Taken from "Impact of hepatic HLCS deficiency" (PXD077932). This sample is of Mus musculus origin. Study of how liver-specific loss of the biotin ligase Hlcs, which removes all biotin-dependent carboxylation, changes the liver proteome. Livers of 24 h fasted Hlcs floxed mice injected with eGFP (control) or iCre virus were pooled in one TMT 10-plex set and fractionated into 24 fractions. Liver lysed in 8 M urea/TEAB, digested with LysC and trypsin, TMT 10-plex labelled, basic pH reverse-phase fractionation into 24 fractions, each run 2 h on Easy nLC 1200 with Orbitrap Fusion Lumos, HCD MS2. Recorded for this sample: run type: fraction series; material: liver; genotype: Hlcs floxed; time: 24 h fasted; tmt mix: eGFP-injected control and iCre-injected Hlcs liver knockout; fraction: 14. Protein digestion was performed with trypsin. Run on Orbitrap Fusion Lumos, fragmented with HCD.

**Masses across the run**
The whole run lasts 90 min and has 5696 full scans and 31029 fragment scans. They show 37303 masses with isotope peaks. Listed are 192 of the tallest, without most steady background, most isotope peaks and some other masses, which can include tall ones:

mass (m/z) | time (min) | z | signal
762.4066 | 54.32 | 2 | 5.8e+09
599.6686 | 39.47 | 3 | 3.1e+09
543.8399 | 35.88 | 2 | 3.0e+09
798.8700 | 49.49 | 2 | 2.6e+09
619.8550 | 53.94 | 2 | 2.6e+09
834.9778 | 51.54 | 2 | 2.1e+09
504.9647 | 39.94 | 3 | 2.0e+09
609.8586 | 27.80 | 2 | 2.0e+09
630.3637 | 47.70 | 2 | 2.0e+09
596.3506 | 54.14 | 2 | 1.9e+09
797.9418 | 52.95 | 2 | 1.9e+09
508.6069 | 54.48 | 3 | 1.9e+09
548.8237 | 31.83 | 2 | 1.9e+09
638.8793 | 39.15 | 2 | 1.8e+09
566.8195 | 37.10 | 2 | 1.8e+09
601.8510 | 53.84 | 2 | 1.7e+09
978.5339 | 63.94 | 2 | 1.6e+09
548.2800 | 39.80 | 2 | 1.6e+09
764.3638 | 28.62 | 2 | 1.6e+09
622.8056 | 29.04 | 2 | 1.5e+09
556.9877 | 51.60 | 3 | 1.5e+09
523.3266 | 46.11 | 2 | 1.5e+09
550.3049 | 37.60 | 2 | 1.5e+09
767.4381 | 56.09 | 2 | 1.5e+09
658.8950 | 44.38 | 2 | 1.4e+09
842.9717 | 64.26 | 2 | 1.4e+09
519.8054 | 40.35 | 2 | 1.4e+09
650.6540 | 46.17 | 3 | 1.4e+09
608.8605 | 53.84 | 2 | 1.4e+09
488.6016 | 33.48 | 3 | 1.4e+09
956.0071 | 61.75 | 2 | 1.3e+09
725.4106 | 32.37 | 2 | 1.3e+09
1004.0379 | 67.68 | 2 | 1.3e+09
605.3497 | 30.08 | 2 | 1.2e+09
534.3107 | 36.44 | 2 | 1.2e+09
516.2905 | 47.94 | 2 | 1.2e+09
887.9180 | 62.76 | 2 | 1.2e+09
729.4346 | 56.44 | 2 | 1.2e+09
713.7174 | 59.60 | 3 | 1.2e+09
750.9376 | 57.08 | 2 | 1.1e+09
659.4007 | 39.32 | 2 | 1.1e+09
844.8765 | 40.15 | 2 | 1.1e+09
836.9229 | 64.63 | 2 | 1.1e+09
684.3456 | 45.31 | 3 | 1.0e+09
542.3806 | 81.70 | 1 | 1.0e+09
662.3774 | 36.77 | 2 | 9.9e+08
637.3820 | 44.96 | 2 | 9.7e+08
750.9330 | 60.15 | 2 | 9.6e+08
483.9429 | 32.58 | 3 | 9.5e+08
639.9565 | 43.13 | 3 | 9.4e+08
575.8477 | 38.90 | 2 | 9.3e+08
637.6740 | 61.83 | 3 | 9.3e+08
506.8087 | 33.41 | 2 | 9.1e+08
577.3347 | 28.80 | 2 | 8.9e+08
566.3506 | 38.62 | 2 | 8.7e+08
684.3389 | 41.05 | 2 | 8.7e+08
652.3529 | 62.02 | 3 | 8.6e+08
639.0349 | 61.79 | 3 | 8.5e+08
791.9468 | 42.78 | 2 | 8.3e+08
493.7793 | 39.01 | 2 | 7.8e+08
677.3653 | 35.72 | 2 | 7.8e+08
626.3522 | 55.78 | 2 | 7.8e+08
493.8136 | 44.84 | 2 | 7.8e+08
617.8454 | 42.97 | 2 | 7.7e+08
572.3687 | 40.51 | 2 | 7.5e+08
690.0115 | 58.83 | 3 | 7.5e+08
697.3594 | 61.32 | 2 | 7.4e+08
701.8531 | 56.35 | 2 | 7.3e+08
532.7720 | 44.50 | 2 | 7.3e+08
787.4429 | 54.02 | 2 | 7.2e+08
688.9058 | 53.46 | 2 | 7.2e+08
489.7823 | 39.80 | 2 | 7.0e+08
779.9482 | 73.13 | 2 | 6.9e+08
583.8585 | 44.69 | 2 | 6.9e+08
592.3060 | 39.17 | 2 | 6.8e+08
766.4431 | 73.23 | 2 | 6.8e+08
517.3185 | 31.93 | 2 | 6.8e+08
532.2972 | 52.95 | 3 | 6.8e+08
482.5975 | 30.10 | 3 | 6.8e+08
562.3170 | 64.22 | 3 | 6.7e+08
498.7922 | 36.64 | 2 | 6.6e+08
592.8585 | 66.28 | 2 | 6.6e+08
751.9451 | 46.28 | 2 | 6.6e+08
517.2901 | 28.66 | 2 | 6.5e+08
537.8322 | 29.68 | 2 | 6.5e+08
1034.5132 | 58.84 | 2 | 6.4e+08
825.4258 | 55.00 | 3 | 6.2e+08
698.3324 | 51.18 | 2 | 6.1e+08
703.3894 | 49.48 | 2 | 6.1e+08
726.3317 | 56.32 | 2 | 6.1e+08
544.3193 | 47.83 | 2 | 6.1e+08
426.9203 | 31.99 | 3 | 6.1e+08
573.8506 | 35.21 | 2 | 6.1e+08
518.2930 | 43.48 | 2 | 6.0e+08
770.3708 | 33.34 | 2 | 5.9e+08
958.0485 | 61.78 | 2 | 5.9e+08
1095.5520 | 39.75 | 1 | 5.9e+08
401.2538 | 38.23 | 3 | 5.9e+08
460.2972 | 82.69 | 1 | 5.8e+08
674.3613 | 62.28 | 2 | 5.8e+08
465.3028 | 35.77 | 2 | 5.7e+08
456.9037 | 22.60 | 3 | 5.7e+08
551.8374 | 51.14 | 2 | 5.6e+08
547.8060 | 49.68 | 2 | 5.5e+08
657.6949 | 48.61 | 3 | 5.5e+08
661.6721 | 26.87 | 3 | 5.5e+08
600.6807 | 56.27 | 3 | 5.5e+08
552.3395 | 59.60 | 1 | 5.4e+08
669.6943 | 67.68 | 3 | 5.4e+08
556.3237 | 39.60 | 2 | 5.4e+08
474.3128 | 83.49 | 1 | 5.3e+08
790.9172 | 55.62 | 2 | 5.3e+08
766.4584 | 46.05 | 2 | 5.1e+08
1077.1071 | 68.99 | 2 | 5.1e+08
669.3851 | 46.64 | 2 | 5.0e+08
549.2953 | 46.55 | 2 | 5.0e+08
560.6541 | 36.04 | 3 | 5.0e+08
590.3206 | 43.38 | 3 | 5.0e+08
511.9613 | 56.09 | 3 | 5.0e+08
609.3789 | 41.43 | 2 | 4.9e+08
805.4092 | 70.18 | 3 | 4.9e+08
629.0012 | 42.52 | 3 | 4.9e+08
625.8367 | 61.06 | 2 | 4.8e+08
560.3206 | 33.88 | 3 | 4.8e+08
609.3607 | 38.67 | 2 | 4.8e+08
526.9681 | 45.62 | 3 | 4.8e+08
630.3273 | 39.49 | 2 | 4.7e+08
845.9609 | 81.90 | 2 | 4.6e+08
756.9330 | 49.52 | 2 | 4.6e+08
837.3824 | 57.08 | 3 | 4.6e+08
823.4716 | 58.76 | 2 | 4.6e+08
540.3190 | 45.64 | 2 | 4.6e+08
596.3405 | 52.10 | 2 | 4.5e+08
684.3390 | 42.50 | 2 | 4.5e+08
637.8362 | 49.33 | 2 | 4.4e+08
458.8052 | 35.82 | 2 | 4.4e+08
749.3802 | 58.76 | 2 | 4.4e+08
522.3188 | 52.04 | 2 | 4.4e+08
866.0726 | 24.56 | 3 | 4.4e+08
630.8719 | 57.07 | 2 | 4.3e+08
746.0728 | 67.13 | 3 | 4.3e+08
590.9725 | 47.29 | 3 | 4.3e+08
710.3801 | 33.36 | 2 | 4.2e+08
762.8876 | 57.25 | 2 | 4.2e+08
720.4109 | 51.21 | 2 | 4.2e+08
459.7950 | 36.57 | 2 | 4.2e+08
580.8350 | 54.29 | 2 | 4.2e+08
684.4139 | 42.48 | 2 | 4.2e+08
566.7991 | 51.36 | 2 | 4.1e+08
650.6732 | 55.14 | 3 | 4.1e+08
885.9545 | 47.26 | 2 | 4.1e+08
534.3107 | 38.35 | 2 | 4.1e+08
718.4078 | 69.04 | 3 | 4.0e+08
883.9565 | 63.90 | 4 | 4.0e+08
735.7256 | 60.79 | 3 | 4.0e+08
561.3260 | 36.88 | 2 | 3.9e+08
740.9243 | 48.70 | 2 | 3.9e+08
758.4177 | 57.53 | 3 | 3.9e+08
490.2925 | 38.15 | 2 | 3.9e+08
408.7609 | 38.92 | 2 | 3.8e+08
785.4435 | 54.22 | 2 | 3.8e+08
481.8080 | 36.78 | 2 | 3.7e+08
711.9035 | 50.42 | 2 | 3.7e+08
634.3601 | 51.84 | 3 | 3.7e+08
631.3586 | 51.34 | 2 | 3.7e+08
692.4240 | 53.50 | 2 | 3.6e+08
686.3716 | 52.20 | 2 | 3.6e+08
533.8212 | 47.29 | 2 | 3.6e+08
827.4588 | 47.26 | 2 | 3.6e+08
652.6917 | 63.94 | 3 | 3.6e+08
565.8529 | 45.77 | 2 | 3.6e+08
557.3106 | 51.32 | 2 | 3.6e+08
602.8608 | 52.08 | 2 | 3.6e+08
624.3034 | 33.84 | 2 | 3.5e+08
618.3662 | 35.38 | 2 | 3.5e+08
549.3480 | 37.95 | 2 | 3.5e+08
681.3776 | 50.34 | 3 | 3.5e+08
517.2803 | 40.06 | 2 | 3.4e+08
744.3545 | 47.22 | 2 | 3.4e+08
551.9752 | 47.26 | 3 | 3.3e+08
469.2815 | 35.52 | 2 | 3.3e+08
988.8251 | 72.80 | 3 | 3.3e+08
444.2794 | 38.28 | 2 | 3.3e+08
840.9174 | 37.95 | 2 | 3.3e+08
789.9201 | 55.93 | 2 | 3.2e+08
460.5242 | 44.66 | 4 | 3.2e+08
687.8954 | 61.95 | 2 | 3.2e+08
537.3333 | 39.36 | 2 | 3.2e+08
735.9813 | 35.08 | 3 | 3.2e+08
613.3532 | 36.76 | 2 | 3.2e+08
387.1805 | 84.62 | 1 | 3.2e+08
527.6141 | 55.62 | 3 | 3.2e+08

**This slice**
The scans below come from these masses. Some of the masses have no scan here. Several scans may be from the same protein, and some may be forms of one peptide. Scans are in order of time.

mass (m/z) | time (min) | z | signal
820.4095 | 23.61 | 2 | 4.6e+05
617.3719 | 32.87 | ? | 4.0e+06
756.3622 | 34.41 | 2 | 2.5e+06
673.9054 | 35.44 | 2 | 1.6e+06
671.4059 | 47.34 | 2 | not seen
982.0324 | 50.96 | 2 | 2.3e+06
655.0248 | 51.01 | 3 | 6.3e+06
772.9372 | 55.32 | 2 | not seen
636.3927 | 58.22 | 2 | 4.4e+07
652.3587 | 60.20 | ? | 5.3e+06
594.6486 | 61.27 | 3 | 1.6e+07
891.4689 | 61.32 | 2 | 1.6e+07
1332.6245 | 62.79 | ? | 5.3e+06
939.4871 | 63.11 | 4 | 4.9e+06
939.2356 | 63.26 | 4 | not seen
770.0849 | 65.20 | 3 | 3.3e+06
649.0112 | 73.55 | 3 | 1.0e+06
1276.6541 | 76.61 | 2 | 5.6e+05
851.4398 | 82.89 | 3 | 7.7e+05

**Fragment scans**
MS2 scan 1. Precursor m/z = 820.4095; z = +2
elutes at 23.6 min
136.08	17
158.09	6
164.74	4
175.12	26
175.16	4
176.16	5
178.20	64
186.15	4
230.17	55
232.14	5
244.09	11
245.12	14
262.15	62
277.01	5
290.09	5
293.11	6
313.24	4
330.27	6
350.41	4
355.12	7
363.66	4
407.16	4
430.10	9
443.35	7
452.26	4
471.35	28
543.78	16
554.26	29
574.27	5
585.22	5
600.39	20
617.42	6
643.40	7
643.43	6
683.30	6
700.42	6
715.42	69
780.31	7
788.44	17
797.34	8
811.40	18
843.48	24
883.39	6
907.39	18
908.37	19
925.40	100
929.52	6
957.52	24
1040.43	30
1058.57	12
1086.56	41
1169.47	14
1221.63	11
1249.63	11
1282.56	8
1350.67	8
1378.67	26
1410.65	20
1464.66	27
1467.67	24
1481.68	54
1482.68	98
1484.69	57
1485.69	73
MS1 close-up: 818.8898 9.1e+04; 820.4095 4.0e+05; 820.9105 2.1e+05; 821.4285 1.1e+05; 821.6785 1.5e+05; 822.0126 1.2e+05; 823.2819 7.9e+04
Fragment assignments: [(925.40, "y7"), (715.42, "b4"), (262.15, "y2"), (230.17, "tag ion"), (1086.56, "b7"), (1040.43, "y8"), (554.26, "y4"), (471.35, "b2"), (175.12, "y1"), (1378.67, "b9"), (957.52, "b6"), (843.48, "b5"), (600.39, "b3"), (908.37, "y7-17"), (811.40, "p-18(2+)"), (907.39, "y7-18"), (136.08, "immonium Y"), (543.78, "b7(2+)"), (245.12, "y2-17"), (1169.47, "y9"), (1058.57, "a7"), (1249.63, "b8"), (244.09, "internal-DQ"), (1221.63, "a8"), (1350.67, "a9"), (797.34, "y6"), (1282.56, "y10"), (780.31, "y6-17"), (443.35, "a2"), (158.09, "y1-17"), (293.11, "internal-EY"), (330.27, "a1"), (929.52, "a6"), (683.30, "y5"), (407.16, "internal-NEY")]
Proposed peptide: K[+229.1629]LEDQNEYESR
Posterior probability: 75%
Competing matches: [+229.1629]-KLEDQNEYESR (20%)
Positional isomers that this scan does not fully resolve.

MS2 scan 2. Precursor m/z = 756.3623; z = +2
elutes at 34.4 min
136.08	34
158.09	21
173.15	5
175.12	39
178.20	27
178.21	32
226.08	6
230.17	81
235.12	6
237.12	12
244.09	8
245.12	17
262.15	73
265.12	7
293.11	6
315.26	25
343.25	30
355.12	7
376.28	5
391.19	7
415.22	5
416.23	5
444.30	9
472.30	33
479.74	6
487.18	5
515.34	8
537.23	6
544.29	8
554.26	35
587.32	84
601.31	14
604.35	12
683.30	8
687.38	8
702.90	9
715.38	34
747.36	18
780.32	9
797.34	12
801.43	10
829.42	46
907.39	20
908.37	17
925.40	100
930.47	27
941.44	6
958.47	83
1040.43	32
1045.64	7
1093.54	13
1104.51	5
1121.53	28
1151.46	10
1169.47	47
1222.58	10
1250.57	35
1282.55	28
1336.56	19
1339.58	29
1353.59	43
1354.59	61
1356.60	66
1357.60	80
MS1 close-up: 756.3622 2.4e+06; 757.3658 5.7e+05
Fragment assignments: [(925.40, "y7"), (587.32, "b3"), (958.47, "b6"), (230.17, "tag ion"), (262.15, "y2"), (1169.47, "y9"), (829.42, "b5"), (175.12, "y1"), (554.26, "y4"), (1250.57, "b8"), (715.38, "b4"), (136.08, "immonium Y"), (472.30, "b2"), (1040.43, "y8"), (343.25, "b1"), (1121.53, "b7"), (930.47, "a6"), (315.26, "a1"), (158.09, "y1-17"), (907.39, "y7-18"), (747.36, "p-18(2+)"), (908.37, "y7-17"), (245.12, "y2-17"), (1093.54, "a7"), (797.34, "y6"), (1151.46, "y9-18"), (1222.58, "a8"), (801.43, "a5"), (444.30, "a2"), (780.32, "y6-17"), (244.09, "internal-DQ"), (683.30, "y5"), (687.38, "a4"), (265.12, "internal-EY-28"), (391.19, "y3"), (293.11, "internal-EY"), (941.44, "b6-17"), (537.23, "y4-17"), (487.18, "internal-EDQN"), (1104.51, "b7-17")]
Proposed peptide: [+229.1629]-LEDQNEYESR
Posterior probability: 99%

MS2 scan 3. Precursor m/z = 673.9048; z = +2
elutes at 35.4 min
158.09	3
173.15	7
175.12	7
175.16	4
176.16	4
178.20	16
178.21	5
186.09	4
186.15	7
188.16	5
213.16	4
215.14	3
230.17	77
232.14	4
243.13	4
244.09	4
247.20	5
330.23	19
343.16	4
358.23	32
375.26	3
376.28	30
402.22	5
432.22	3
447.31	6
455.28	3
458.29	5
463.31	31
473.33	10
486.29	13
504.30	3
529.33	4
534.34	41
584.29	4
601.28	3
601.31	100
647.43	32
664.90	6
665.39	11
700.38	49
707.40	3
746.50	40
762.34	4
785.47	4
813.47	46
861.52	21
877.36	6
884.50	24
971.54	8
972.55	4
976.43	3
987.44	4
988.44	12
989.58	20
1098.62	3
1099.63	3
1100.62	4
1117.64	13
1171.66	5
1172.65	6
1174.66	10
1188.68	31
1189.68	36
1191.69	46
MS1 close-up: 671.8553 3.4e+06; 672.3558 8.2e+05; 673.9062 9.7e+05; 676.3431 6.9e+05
Fragment assignments: [(601.31, "b3"), (230.17, "tag ion"), (700.38, "b4"), (813.47, "b5"), (534.34, "y3"), (746.50, "y5"), (647.43, "y4"), (358.23, "b1"), (463.31, "y2"), (376.28, "y1"), (884.50, "b6"), (861.52, "y6"), (989.58, "y7"), (330.23, "a1"), (486.29, "b2"), (665.39, "p-17(2+)"), (971.54, "b7"), (664.90, "p-18(2+)"), (458.29, "a2"), (584.29, "b3-17"), (785.47, "a5"), (213.16, "internal-VI"), (343.16, "internal-QDV"), (972.55, "y7-17"), (244.09, "internal-QD")]
Proposed peptide: [+229.1629]-QQDVIASK[+229.1629]
Posterior probability: 99%

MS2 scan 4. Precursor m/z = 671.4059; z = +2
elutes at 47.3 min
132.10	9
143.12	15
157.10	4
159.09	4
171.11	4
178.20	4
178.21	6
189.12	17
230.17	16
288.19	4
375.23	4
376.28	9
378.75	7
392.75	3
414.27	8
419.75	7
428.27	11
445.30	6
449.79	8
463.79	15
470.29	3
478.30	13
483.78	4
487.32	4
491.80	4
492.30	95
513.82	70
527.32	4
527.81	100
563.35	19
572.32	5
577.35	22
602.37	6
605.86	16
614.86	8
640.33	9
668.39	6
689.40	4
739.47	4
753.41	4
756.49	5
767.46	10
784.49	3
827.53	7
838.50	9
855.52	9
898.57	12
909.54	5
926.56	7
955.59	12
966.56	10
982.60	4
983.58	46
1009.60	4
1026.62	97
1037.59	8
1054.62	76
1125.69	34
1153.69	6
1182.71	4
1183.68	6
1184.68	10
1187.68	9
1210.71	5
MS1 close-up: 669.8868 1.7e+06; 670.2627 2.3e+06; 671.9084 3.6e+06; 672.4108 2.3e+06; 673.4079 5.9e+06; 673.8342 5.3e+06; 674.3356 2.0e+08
Fragment assignments: [(527.81, "b9(2+)"), (1026.62, "a9"), (492.30, "b8(2+)"), (1054.62, "b9"), (983.58, "b8"), (1125.69, "a10"), (577.35, "b10(2+)"), (189.12, "y2"), (605.86, "b11(2+)"), (230.17, "tag ion"), (463.79, "b7(2+)"), (898.57, "a7"), (955.59, "a8"), (428.27, "b6(2+)"), (767.46, "b5-17"), (966.56, "b8-17"), (838.50, "b6-17"), (132.10, "y1"), (855.52, "b6"), (1037.59, "b9-17"), (827.53, "a6"), (419.75, "b6-17(2+)"), (926.56, "b7"), (668.39, "b4-17"), (1153.69, "b10"), (1210.71, "b11"), (756.49, "a5"), (909.54, "b7-17"), (487.32, "b2"), (157.10, "internal-VG"), (171.11, "y2-18"), (288.19, "y3"), (483.78, "b8-17(2+)"), (1182.71, "a11"), (470.29, "b2-17"), (784.49, "b5")]
Proposed peptide: [+229.1629]-TRPTVAAGAVGL
Posterior probability: 99%

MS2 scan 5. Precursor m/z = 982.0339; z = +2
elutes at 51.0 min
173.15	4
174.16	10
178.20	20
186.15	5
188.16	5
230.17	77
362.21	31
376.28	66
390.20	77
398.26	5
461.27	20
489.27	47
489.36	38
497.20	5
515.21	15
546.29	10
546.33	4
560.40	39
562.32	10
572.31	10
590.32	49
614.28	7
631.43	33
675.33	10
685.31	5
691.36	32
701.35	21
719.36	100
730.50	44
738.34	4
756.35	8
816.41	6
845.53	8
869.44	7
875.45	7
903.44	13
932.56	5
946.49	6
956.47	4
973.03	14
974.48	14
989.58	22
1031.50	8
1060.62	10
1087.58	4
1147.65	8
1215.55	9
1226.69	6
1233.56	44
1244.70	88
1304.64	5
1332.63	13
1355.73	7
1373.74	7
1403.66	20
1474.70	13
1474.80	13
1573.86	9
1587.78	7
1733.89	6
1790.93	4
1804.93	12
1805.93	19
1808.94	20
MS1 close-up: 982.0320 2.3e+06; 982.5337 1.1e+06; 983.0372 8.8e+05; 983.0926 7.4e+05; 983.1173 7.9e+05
Fragment assignments: [(719.36, "b4"), (1244.70, "y11"), (230.17, "tag ion"), (390.20, "b1"), (376.28, "y1"), (590.32, "b3"), (489.27, "b2"), (1233.56, "b10"), (730.50, "y5"), (560.40, "y3"), (489.36, "y2"), (631.43, "y4"), (691.36, "a4"), (362.21, "a1"), (989.58, "y8"), (701.35, "b4-18"), (1403.66, "b12"), (461.27, "a2"), (515.21, "internal-PSAGSD"), (973.03, "p-18(2+)"), (974.48, "b7"), (903.44, "b6"), (1474.70, "b13"), (1332.63, "b11"), (1474.80, "y13"), (562.32, "a3"), (572.31, "b3-18"), (1060.62, "y9"), (1573.86, "y14"), (1215.55, "b10-18"), (845.53, "y6"), (1147.65, "y10"), (1031.50, "b8"), (1355.73, "y12-18"), (1373.74, "y12"), (875.45, "a6"), (1587.78, "b14"), (816.41, "b5"), (1226.69, "y11-18"), (946.49, "a7"), (932.56, "y7"), (1304.64, "a11"), (956.47, "b7-18")]
Proposed peptide: [+229.1629]-C[+57.0215]VTEPSAGSDVAAIK[+229.1629]
Posterior probability: 99%

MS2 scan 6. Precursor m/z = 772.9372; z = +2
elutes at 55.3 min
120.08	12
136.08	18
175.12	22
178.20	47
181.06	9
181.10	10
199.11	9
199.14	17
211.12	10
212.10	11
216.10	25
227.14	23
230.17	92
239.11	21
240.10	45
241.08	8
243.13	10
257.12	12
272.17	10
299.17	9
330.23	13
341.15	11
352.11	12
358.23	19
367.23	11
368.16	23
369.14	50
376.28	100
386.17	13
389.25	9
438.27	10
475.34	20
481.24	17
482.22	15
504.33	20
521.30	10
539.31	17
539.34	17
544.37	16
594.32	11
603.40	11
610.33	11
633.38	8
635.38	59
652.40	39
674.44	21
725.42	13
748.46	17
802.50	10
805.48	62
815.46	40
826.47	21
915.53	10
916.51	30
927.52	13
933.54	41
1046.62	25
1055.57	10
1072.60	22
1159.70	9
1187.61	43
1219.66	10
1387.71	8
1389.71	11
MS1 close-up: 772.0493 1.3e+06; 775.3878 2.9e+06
Fragment assignments: [(376.28, "y1"), (230.17, "tag ion"), (805.48, "y5"), (635.38, "y3"), (369.14, "b3-17"), (240.10, "b2-17"), (933.54, "y6"), (916.51, "y6-17"), (1046.62, "y7"), (368.16, "b3-18"), (239.11, "b2-18"), (475.34, "y2"), (481.24, "b4-18"), (748.46, "y4"), (482.22, "b4-17"), (386.17, "b3"), (257.12, "b2"), (594.32, "b5-18"), (243.13, "internal-EL"), (299.17, "internal-IQG"), (1159.70, "y8")]
Proposed peptide: QQELIQGIC[+57.0215]VK[+229.1629]
Posterior probability: 99%

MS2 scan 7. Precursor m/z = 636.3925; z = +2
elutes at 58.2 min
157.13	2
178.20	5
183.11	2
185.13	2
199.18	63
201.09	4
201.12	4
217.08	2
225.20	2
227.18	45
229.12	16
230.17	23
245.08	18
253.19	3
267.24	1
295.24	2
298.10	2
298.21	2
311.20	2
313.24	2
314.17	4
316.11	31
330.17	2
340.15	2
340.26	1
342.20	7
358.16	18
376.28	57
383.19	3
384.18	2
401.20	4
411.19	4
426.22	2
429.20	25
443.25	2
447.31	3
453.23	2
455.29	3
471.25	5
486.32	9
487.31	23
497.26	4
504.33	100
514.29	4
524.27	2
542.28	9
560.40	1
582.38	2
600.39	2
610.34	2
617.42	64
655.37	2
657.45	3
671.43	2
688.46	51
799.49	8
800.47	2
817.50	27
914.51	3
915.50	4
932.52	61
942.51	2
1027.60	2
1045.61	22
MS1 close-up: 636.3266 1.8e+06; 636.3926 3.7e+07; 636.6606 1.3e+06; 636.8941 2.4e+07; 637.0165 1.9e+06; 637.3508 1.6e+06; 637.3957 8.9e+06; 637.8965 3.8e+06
Fragment assignments: [(504.33, "y2"), (617.42, "y3"), (199.18, "a2"), (932.52, "y6"), (376.28, "y1"), (688.46, "y4"), (227.18, "b2"), (316.11, "internal-DEA"), (817.50, "y5"), (429.20, "internal-IDEA"), (230.17, "tag ion"), (487.31, "y2-17"), (1045.61, "y7"), (358.16, "internal-IDE"), (245.08, "internal-DE"), (229.12, "internal-ID"), (486.32, "y2-18"), (799.49, "y5-18"), (342.20, "internal-LID"), (471.25, "internal-LIDE"), (201.09, "internal-EA"), (915.50, "y6-17"), (201.12, "internal-ID-28"), (314.17, "internal-EAI"), (455.29, "b4"), (914.51, "y6-18"), (185.13, "internal-AI"), (217.08, "internal-DE-28"), (671.43, "y4-17"), (298.10, "internal-DEA-18"), (157.13, "internal-AI-28"), (340.15, "internal-IDE-18"), (800.47, "y5-17"), (655.37, "b6"), (600.39, "y3-17"), (1027.60, "y7-18"), (340.26, "b3")]
Proposed peptide: LLIDEAIQK[+229.1629]
Posterior probability: 99%

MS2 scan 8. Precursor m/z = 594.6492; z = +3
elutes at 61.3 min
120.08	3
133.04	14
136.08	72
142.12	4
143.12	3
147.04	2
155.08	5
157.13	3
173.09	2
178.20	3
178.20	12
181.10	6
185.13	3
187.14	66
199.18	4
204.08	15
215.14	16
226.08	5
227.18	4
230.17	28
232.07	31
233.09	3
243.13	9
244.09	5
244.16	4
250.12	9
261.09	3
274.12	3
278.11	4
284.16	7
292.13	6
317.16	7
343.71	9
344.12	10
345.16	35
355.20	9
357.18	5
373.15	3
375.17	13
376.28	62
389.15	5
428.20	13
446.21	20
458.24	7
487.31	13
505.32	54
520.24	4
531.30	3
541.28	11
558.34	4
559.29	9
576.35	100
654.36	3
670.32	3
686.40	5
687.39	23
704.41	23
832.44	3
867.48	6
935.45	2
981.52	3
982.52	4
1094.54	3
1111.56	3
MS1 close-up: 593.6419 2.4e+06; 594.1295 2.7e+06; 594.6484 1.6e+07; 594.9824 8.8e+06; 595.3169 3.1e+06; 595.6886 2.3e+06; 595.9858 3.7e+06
Fragment assignments: [(576.35, "y3"), (136.08, "immonium Y"), (187.14, "a2"), (376.28, "y1"), (505.32, "y2"), (345.16, "internal-IC[+57.0215]A"), (232.07, "internal-C[+57.0215]A"), (230.17, "tag ion"), (704.41, "y4"), (687.39, "y4-17"), (446.21, "b4"), (215.14, "b2"), (204.08, "internal-C[+57.0215]A-28"), (133.04, "immonium C(cam)"), (428.20, "b4-18"), (487.31, "y2-18"), (375.17, "b3"), (541.28, "b5-18"), (343.71, "y4-18(2+)"), (559.29, "b5"), (250.12, "internal-NY-28"), (243.13, "internal-LE"), (458.24, "internal-IC[+57.0215]AI"), (867.48, "y5"), (292.13, "internal-YQ"), (357.18, "internal-LEN"), (244.09, "internal-EN"), (686.40, "y4-18"), (226.08, "internal-EN-18"), (558.34, "y3-18"), (982.52, "y6 isotope"), (244.16, "y2-18(2+)"), (520.24, "internal-LENY"), (199.18, "internal-IL-28"), (227.18, "internal-IL"), (278.11, "internal-NY"), (981.52, "y6"), (654.36, "b6-18"), (185.13, "internal-AI"), (832.44, "y12-17(2+)"), (157.13, "internal-AI-28"), (531.30, "a5"), (274.12, "internal-IC[+57.0215]")]
Proposed peptide: TIC[+57.0215]AILENYQAEK[+229.1629]
Posterior probability: 99%

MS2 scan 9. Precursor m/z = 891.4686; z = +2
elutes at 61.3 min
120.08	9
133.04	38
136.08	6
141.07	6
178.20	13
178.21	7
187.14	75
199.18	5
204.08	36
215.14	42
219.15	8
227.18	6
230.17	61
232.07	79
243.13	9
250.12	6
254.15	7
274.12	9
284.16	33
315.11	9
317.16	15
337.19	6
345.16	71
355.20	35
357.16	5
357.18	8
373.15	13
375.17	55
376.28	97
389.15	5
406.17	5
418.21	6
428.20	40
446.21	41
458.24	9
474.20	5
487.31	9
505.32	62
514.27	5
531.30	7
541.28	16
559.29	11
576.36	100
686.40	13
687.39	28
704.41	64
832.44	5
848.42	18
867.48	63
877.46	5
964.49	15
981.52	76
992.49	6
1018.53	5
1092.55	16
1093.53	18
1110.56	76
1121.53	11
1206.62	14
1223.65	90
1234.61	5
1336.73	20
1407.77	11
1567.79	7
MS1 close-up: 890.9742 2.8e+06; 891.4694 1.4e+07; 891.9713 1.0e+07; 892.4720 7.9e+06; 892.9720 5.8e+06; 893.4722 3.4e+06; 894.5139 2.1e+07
The same neutral mass as scan 8, in a different charge state and at about the same time. Shared peaks include scan 8's b4, b5, y1, y2, y3, y4, y5 and y6.
Fragment assignments: [(576.36, "y3"), (376.28, "y1"), (1223.65, "y8"), (232.07, "internal-C[+57.0215]A"), (1110.56, "y7"), (981.52, "y6"), (187.14, "a2"), (345.16, "internal-IC[+57.0215]A"), (704.41, "y4"), (867.48, "y5"), (505.32, "y2"), (230.17, "tag ion"), (375.17, "b3"), (215.14, "b2"), (446.21, "b4"), (428.20, "b4-18"), (133.04, "immonium C(cam)"), (204.08, "internal-C[+57.0215]A-28"), (687.39, "y4-17"), (1336.73, "y9"), (1093.53, "y7-17"), (541.28, "b5-18"), (1092.55, "y7-18"), (964.49, "y6-17"), (1206.62, "y8-17"), (686.40, "y4-18"), (559.29, "b5"), (1407.77, "y10"), (458.24, "internal-IC[+57.0215]AI"), (274.12, "internal-IC[+57.0215]"), (243.13, "internal-LE"), (487.31, "y2-18"), (357.18, "internal-LEN"), (531.30, "a5"), (1567.79, "y11"), (418.21, "a4"), (227.18, "internal-IL"), (136.08, "immonium Y"), (832.44, "y12-17(2+)"), (357.16, "b3-18"), (406.17, "internal-NYQ"), (199.18, "internal-IL-28")]
Proposed peptide: TIC[+57.0215]AILENYQAEK[+229.1629]
Posterior probability: 99%

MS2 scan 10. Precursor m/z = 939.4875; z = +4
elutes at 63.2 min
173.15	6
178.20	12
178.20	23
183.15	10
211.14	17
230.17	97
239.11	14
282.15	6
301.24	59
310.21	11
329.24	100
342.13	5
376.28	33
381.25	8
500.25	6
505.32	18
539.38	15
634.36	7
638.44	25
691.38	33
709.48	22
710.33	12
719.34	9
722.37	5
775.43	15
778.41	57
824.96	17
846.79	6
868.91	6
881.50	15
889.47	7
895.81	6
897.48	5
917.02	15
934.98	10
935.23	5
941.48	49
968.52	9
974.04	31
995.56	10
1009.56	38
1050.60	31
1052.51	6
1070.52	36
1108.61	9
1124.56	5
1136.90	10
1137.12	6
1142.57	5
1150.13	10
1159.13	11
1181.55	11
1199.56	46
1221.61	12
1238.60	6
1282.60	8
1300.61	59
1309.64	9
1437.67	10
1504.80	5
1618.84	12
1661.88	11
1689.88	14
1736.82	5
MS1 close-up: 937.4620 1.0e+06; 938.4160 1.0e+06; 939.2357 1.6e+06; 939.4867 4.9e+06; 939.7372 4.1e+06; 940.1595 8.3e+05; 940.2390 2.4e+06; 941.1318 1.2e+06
Fragment assignments: [(329.24, "b1"), (230.17, "tag ion"), (301.24, "a1"), (1300.61, "y9"), (778.41, "y5"), (941.48, "y6"), (1199.56, "y8"), (1009.56, "b17(2+)"), (1070.52, "y7"), (691.38, "y4"), (376.28, "y1"), (974.04, "b16(2+)"), (1050.60, "b8"), (638.44, "b4"), (709.48, "b5"), (505.32, "y2"), (824.96, "b13(2+)"), (211.14, "internal-PL"), (881.50, "b14(2+)"), (539.38, "b3"), (917.02, "b15(2+)"), (775.43, "b12(2+)"), (239.11, "internal-TH"), (710.33, "y10-18(2+)"), (1181.55, "y8-18"), (1159.13, "b20(2+)"), (310.21, "internal-PLV"), (1437.67, "y10"), (934.98, "p-17(4+)"), (1150.13, "b20-18(2+)"), (183.15, "internal-PL-28"), (719.34, "y10(2+)"), (1108.61, "b19(2+)"), (381.25, "internal-PLVA"), (1282.60, "y9-18"), (634.36, "y3"), (500.25, "internal-DLRD"), (868.91, "y13(2+)"), (1052.51, "y7-18"), (1142.57, "y29(3+)"), (342.13, "internal-PED"), (935.23, "p-17(4+) isotope"), (1736.82, "y13")]
Proposed peptide: [+229.1629]-VPLVAPEDLRDDVIANAPTTHTEEYSGEEK[+229.1629] isolated at M+1
Posterior probability: 99%

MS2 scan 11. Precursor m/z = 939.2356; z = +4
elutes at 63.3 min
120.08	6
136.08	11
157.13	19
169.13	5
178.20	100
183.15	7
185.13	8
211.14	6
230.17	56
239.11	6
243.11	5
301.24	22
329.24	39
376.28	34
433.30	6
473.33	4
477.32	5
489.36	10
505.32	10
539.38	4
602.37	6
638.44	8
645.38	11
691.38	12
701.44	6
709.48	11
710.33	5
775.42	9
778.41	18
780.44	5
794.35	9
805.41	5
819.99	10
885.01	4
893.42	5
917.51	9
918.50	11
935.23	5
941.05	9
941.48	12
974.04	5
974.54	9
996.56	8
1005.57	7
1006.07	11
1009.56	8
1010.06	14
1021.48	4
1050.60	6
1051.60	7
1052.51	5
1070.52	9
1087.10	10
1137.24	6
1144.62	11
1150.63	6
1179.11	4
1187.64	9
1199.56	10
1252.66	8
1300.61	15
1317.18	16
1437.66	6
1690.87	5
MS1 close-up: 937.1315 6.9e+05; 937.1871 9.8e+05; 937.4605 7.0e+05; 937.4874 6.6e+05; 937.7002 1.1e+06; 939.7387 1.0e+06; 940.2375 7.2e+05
Fragment assignments: [(230.17, "tag ion"), (329.24, "b1"), (376.28, "y1"), (301.24, "a1"), (778.41, "y5"), (1300.61, "y9"), (1010.06, "b17(2+) isotope"), (941.48, "y6"), (691.38, "y4"), (709.48, "b5"), (136.08, "immonium Y"), (505.32, "y2"), (1199.56, "y8"), (1070.52, "y7"), (775.42, "b12(2+)"), (974.54, "b16(2+) isotope"), (1009.56, "b17(2+)"), (638.44, "b4"), (1051.60, "b8 isotope"), (1050.60, "b8"), (1150.63, "b20-17(2+)"), (1437.66, "y10"), (710.33, "y10-18(2+)"), (1052.51, "y7-18"), (974.04, "b16(2+)"), (539.38, "b3")]
Proposed peptide: [+229.1629]-VPLVAPEDLRDDVIANAPTTHTEEYSGEEK[+229.1629]
Posterior probability: 99%
Probably mixed in: [+229.1629]-NYDGDVQSDSVAQGYGSLGM[+15.9949]M[+15.9949]TSVLIC[+57.0215]PDGK[+229.1629] (4+), giving y2 433.30, y4 645.38, b5 794.35, y5 805.41, b6 893.42, b7 1021.48

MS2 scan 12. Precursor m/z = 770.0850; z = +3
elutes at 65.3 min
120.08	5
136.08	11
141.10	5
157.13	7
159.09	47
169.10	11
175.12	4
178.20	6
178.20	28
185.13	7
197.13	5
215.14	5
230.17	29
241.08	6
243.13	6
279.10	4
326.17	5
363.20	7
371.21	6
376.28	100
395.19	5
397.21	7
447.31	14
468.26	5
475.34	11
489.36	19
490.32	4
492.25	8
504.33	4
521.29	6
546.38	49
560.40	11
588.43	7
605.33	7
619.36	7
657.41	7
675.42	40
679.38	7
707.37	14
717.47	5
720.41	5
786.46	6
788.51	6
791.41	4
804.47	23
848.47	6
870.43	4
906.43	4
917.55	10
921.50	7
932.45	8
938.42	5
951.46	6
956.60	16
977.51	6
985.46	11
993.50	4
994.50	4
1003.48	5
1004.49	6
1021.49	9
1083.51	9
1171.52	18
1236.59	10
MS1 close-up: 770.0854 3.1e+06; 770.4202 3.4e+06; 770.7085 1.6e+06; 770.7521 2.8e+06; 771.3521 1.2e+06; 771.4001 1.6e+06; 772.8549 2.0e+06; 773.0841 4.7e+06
Fragment assignments: [(376.28, "y1"), (546.38, "y3"), (159.09, "immonium W"), (675.42, "y4"), (230.17, "tag ion"), (804.47, "y5"), (489.36, "y2"), (169.10, "internal-PA"), (917.55, "y6"), (492.25, "internal-PPPAE"), (657.41, "y4-18"), (157.13, "a2"), (605.33, "internal-PPPAEL"), (185.13, "b2"), (363.20, "internal-PPPA"), (371.21, "b3"), (786.46, "y5-18"), (243.13, "internal-EL"), (468.26, "b4"), (395.19, "internal-PPAE"), (215.14, "internal-EL-28"), (141.10, "internal-PA-28")]
Proposed peptide: IAWPPPAELGGSGSALEEGIK[+229.1629]
Posterior probability: 90%

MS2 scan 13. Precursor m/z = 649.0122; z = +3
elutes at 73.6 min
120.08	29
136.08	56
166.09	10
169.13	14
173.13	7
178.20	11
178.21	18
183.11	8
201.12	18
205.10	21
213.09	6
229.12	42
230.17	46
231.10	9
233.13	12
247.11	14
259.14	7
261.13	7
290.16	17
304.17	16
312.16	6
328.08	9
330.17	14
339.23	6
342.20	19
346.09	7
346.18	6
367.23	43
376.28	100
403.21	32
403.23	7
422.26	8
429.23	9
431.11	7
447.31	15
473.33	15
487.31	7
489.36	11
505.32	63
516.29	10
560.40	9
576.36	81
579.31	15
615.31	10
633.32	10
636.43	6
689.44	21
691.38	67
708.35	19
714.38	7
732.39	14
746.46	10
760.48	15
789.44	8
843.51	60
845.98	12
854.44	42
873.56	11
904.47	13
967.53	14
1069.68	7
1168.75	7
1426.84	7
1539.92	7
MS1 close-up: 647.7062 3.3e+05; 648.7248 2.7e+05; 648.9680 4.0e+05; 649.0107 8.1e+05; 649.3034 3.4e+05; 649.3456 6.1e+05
Fragment assignments: [(376.28, "y1"), (576.36, "y3"), (691.38, "y4"), (505.32, "y2"), (136.08, "immonium Y"), (230.17, "tag ion"), (229.12, "internal-EV"), (854.44, "y5"), (120.08, "immonium F"), (205.10, "b2"), (201.12, "internal-VT"), (304.17, "b3"), (247.11, "internal-VM[+15.9949]"), (330.17, "internal-VTE"), (732.39, "b7"), (967.53, "y6"), (233.13, "internal-M[+15.9949]I-28"), (615.31, "b6-18"), (633.32, "b6"), (231.10, "internal-TE"), (429.23, "internal-VVTE"), (183.11, "internal-VT-18"), (487.31, "y2-18"), (714.38, "b7-18"), (261.13, "internal-M[+15.9949]I"), (173.13, "internal-VT-28"), (403.23, "b4"), (213.09, "internal-TE-18"), (346.18, "internal-VVM[+15.9949]"), (312.16, "internal-VTE-18")]
Proposed peptide: FGVVTEVVM[+15.9949]IYDAEK[+229.1629]
Posterior probability: 99%

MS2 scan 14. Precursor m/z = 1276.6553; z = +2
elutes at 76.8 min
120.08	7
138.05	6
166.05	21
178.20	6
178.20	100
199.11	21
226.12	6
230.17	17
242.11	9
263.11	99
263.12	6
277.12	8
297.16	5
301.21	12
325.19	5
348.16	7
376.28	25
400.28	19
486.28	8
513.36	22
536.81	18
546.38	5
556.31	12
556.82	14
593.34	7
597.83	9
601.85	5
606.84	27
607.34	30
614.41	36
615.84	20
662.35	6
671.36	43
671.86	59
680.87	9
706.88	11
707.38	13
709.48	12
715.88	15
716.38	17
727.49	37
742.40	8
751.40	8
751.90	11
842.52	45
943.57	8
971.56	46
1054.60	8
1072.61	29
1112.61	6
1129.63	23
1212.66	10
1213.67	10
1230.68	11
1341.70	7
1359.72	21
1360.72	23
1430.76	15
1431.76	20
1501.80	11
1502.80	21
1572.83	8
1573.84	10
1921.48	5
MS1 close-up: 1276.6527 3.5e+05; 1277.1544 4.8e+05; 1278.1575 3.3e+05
Fragment assignments: [(263.11, "y2"), (971.56, "b7"), (842.52, "b6"), (727.49, "b5"), (614.41, "b4"), (1072.61, "b8"), (1129.63, "b9"), (1360.72, "b11 isotope"), (513.36, "b3"), (166.05, "y1"), (1359.72, "b11"), (199.11, "y2-64"), (1431.76, "b12 isotope"), (400.28, "b2"), (230.17, "tag ion"), (1430.76, "b12"), (301.21, "b1"), (709.48, "b5-18"), (1501.80, "b13"), (1230.68, "b10"), (1573.84, "b14 isotope"), (1213.67, "b10-18 isotope"), (1212.66, "b10-18"), (1054.60, "b8-18"), (1572.83, "b14"), (943.57, "a7"), (277.12, "internal-FE"), (120.08, "immonium F"), (348.16, "internal-FEA"), (1341.70, "b11-18")]
Proposed peptide: [+229.1629]-AVLTIDETGTEAAAATVFEAVPM[+15.9949]
Posterior probability: 70%
Competing matches: [+229.1629]-AVLTIDETGTEAAAATVFEAVP[+15.9949]M (30%)
Positional isomers that this scan does not fully resolve.

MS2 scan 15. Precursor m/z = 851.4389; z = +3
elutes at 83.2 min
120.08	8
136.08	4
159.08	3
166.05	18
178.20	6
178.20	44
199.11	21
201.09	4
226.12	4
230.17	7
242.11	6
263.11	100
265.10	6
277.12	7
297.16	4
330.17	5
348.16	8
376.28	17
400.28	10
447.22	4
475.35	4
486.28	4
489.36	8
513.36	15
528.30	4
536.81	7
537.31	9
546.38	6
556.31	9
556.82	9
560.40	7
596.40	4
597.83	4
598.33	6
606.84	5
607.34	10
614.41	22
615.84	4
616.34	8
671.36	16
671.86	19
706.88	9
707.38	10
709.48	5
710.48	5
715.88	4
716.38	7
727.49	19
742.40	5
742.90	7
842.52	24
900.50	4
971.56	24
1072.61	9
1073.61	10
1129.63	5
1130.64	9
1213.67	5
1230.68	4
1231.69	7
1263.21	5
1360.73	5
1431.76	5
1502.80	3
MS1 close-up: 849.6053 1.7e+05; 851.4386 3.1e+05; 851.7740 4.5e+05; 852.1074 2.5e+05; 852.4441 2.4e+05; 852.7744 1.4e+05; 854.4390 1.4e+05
Fragment assignments: [(263.11, "y2"), (842.52, "b6"), (971.56, "b7"), (614.41, "b4"), (199.11, "y2-64"), (727.49, "b5"), (166.05, "y1"), (513.36, "b3"), (400.28, "b2"), (1073.61, "b8 isotope"), (1072.61, "b8"), (120.08, "immonium F"), (348.16, "internal-FEA"), (230.17, "tag ion"), (277.12, "internal-FE"), (1129.63, "b9"), (330.17, "internal-TID"), (709.48, "b5-18"), (596.40, "b4-18"), (201.09, "internal-EA"), (447.22, "internal-VFEA"), (1230.68, "b10"), (159.08, "internal-TG")]
Proposed peptide: [+229.1629]-AVLTIDETGTEAAAATVFEAVPM[+15.9949]
Posterior probability: 98%

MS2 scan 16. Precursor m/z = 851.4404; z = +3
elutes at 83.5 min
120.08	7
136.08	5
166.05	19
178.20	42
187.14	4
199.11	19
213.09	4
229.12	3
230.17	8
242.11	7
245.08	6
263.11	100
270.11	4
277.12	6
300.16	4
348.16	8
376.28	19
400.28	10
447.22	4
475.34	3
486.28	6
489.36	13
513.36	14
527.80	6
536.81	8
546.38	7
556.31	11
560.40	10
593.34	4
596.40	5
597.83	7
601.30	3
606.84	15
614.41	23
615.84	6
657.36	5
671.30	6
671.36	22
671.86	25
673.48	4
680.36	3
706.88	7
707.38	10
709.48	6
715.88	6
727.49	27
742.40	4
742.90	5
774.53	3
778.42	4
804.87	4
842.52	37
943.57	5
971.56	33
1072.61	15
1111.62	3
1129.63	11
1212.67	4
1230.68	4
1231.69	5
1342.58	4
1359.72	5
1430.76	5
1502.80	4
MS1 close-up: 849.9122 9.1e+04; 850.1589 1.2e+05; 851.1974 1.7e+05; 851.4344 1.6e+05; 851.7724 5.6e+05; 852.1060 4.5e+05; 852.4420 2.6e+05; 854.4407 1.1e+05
Same precursor as scan 15 and at about the same time. The peaks in common include that scan's b5, b6, b7, b8, b9, b10, y1 and y2.
Fragment assignments: [(263.11, "y2"), (842.52, "b6"), (971.56, "b7"), (727.49, "b5"), (614.41, "b4"), (166.05, "y1"), (199.11, "y2-64"), (1072.61, "b8"), (513.36, "b3"), (1129.63, "b9"), (400.28, "b2"), (230.17, "tag ion"), (348.16, "internal-FEA"), (120.08, "immonium F"), (709.48, "b5-18"), (277.12, "internal-FE"), (245.08, "internal-DE"), (1359.72, "b11"), (596.40, "b4-18"), (1430.76, "b12"), (1231.69, "b10 isotope"), (943.57, "a7"), (1230.68, "b10"), (300.16, "internal-EAV"), (447.22, "internal-VFEA"), (1212.67, "b10-18"), (1111.62, "b9-18"), (229.12, "internal-ID")]
Proposed peptide: [+229.1629]-AVLTIDETGTEAAAATVFEAVPM[+15.9949]
Posterior probability: 98%

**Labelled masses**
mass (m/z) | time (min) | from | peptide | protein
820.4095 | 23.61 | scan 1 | K[+229.1629]LEDQNEYESR (site uncertain) | Osbpl9
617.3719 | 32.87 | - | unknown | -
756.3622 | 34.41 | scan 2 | [+229.1629]-LEDQNEYESR | Osbpl9
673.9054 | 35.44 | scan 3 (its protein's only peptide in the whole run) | [+229.1629]-QQDVIASK[+229.1629] | Ltf (rests on one peptide)
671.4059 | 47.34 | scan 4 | [+229.1629]-TRPTVAAGAVGL | Acadm
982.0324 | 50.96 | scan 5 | [+229.1629]-C[+57.0215]VTEPSAGSDVAAIK[+229.1629] | Acadm
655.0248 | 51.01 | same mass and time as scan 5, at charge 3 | [+229.1629]-C[+57.0215]VTEPSAGSDVAAIK[+229.1629] | Acadm
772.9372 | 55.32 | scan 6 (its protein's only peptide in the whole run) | QQELIQGIC[+57.0215]VK[+229.1629] | Sfxn2 (rests on one peptide)
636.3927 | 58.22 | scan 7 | LLIDEAIQK[+229.1629] | Sars1
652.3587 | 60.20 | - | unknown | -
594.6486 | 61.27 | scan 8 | TIC[+57.0215]AILENYQAEK[+229.1629] | Sars1
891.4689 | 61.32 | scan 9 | TIC[+57.0215]AILENYQAEK[+229.1629] | Sars1
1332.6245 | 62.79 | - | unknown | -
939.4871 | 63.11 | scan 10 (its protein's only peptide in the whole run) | [+229.1629]-VPLVAPEDLRDDVIANAPTTHTEEYSGEEK[+229.1629] isolated at M+1 | Prmt5 (rests on one peptide)
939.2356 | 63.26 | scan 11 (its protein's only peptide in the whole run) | [+229.1629]-VPLVAPEDLRDDVIANAPTTHTEEYSGEEK[+229.1629] | Prmt5 (rests on one peptide)
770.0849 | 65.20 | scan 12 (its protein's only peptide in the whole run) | IAWPPPAELGGSGSALEEGIK[+229.1629] | Lima1 (rests on one peptide)
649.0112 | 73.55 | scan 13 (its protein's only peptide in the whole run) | FGVVTEVVM[+15.9949]IYDAEK[+229.1629] | Dazap1 (rests on one peptide)
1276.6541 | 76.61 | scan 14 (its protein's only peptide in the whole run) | [+229.1629]-AVLTIDETGTEAAAATVFEAVPM[+15.9949] (site uncertain) | Serpina1b (rests on one peptide)
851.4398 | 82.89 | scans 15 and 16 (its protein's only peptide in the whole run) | [+229.1629]-AVLTIDETGTEAAAATVFEAVPM[+15.9949] | Serpina1b (rests on one peptide)

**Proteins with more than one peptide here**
- Scans 1 and 2: 2 peptides of Oxysterol-binding protein-related protein 9 (Osbpl9, A2A8Z1). These scans cover residues 656-666 of its 736 residues.
- Scans 4 and 5: 2 peptides of Medium-chain specific acyl-CoA dehydrogenase, mitochondrial (Acadm, P45952). These scans cover residues 159-173 and 280-291 of its 421 residues.
- Scans 7, 8 and 9: 2 peptides of Serine--tRNA ligase, cytoplasmic (Sars1, P26638). These scans cover residues 108-116 and 436-448 of its 512 residues.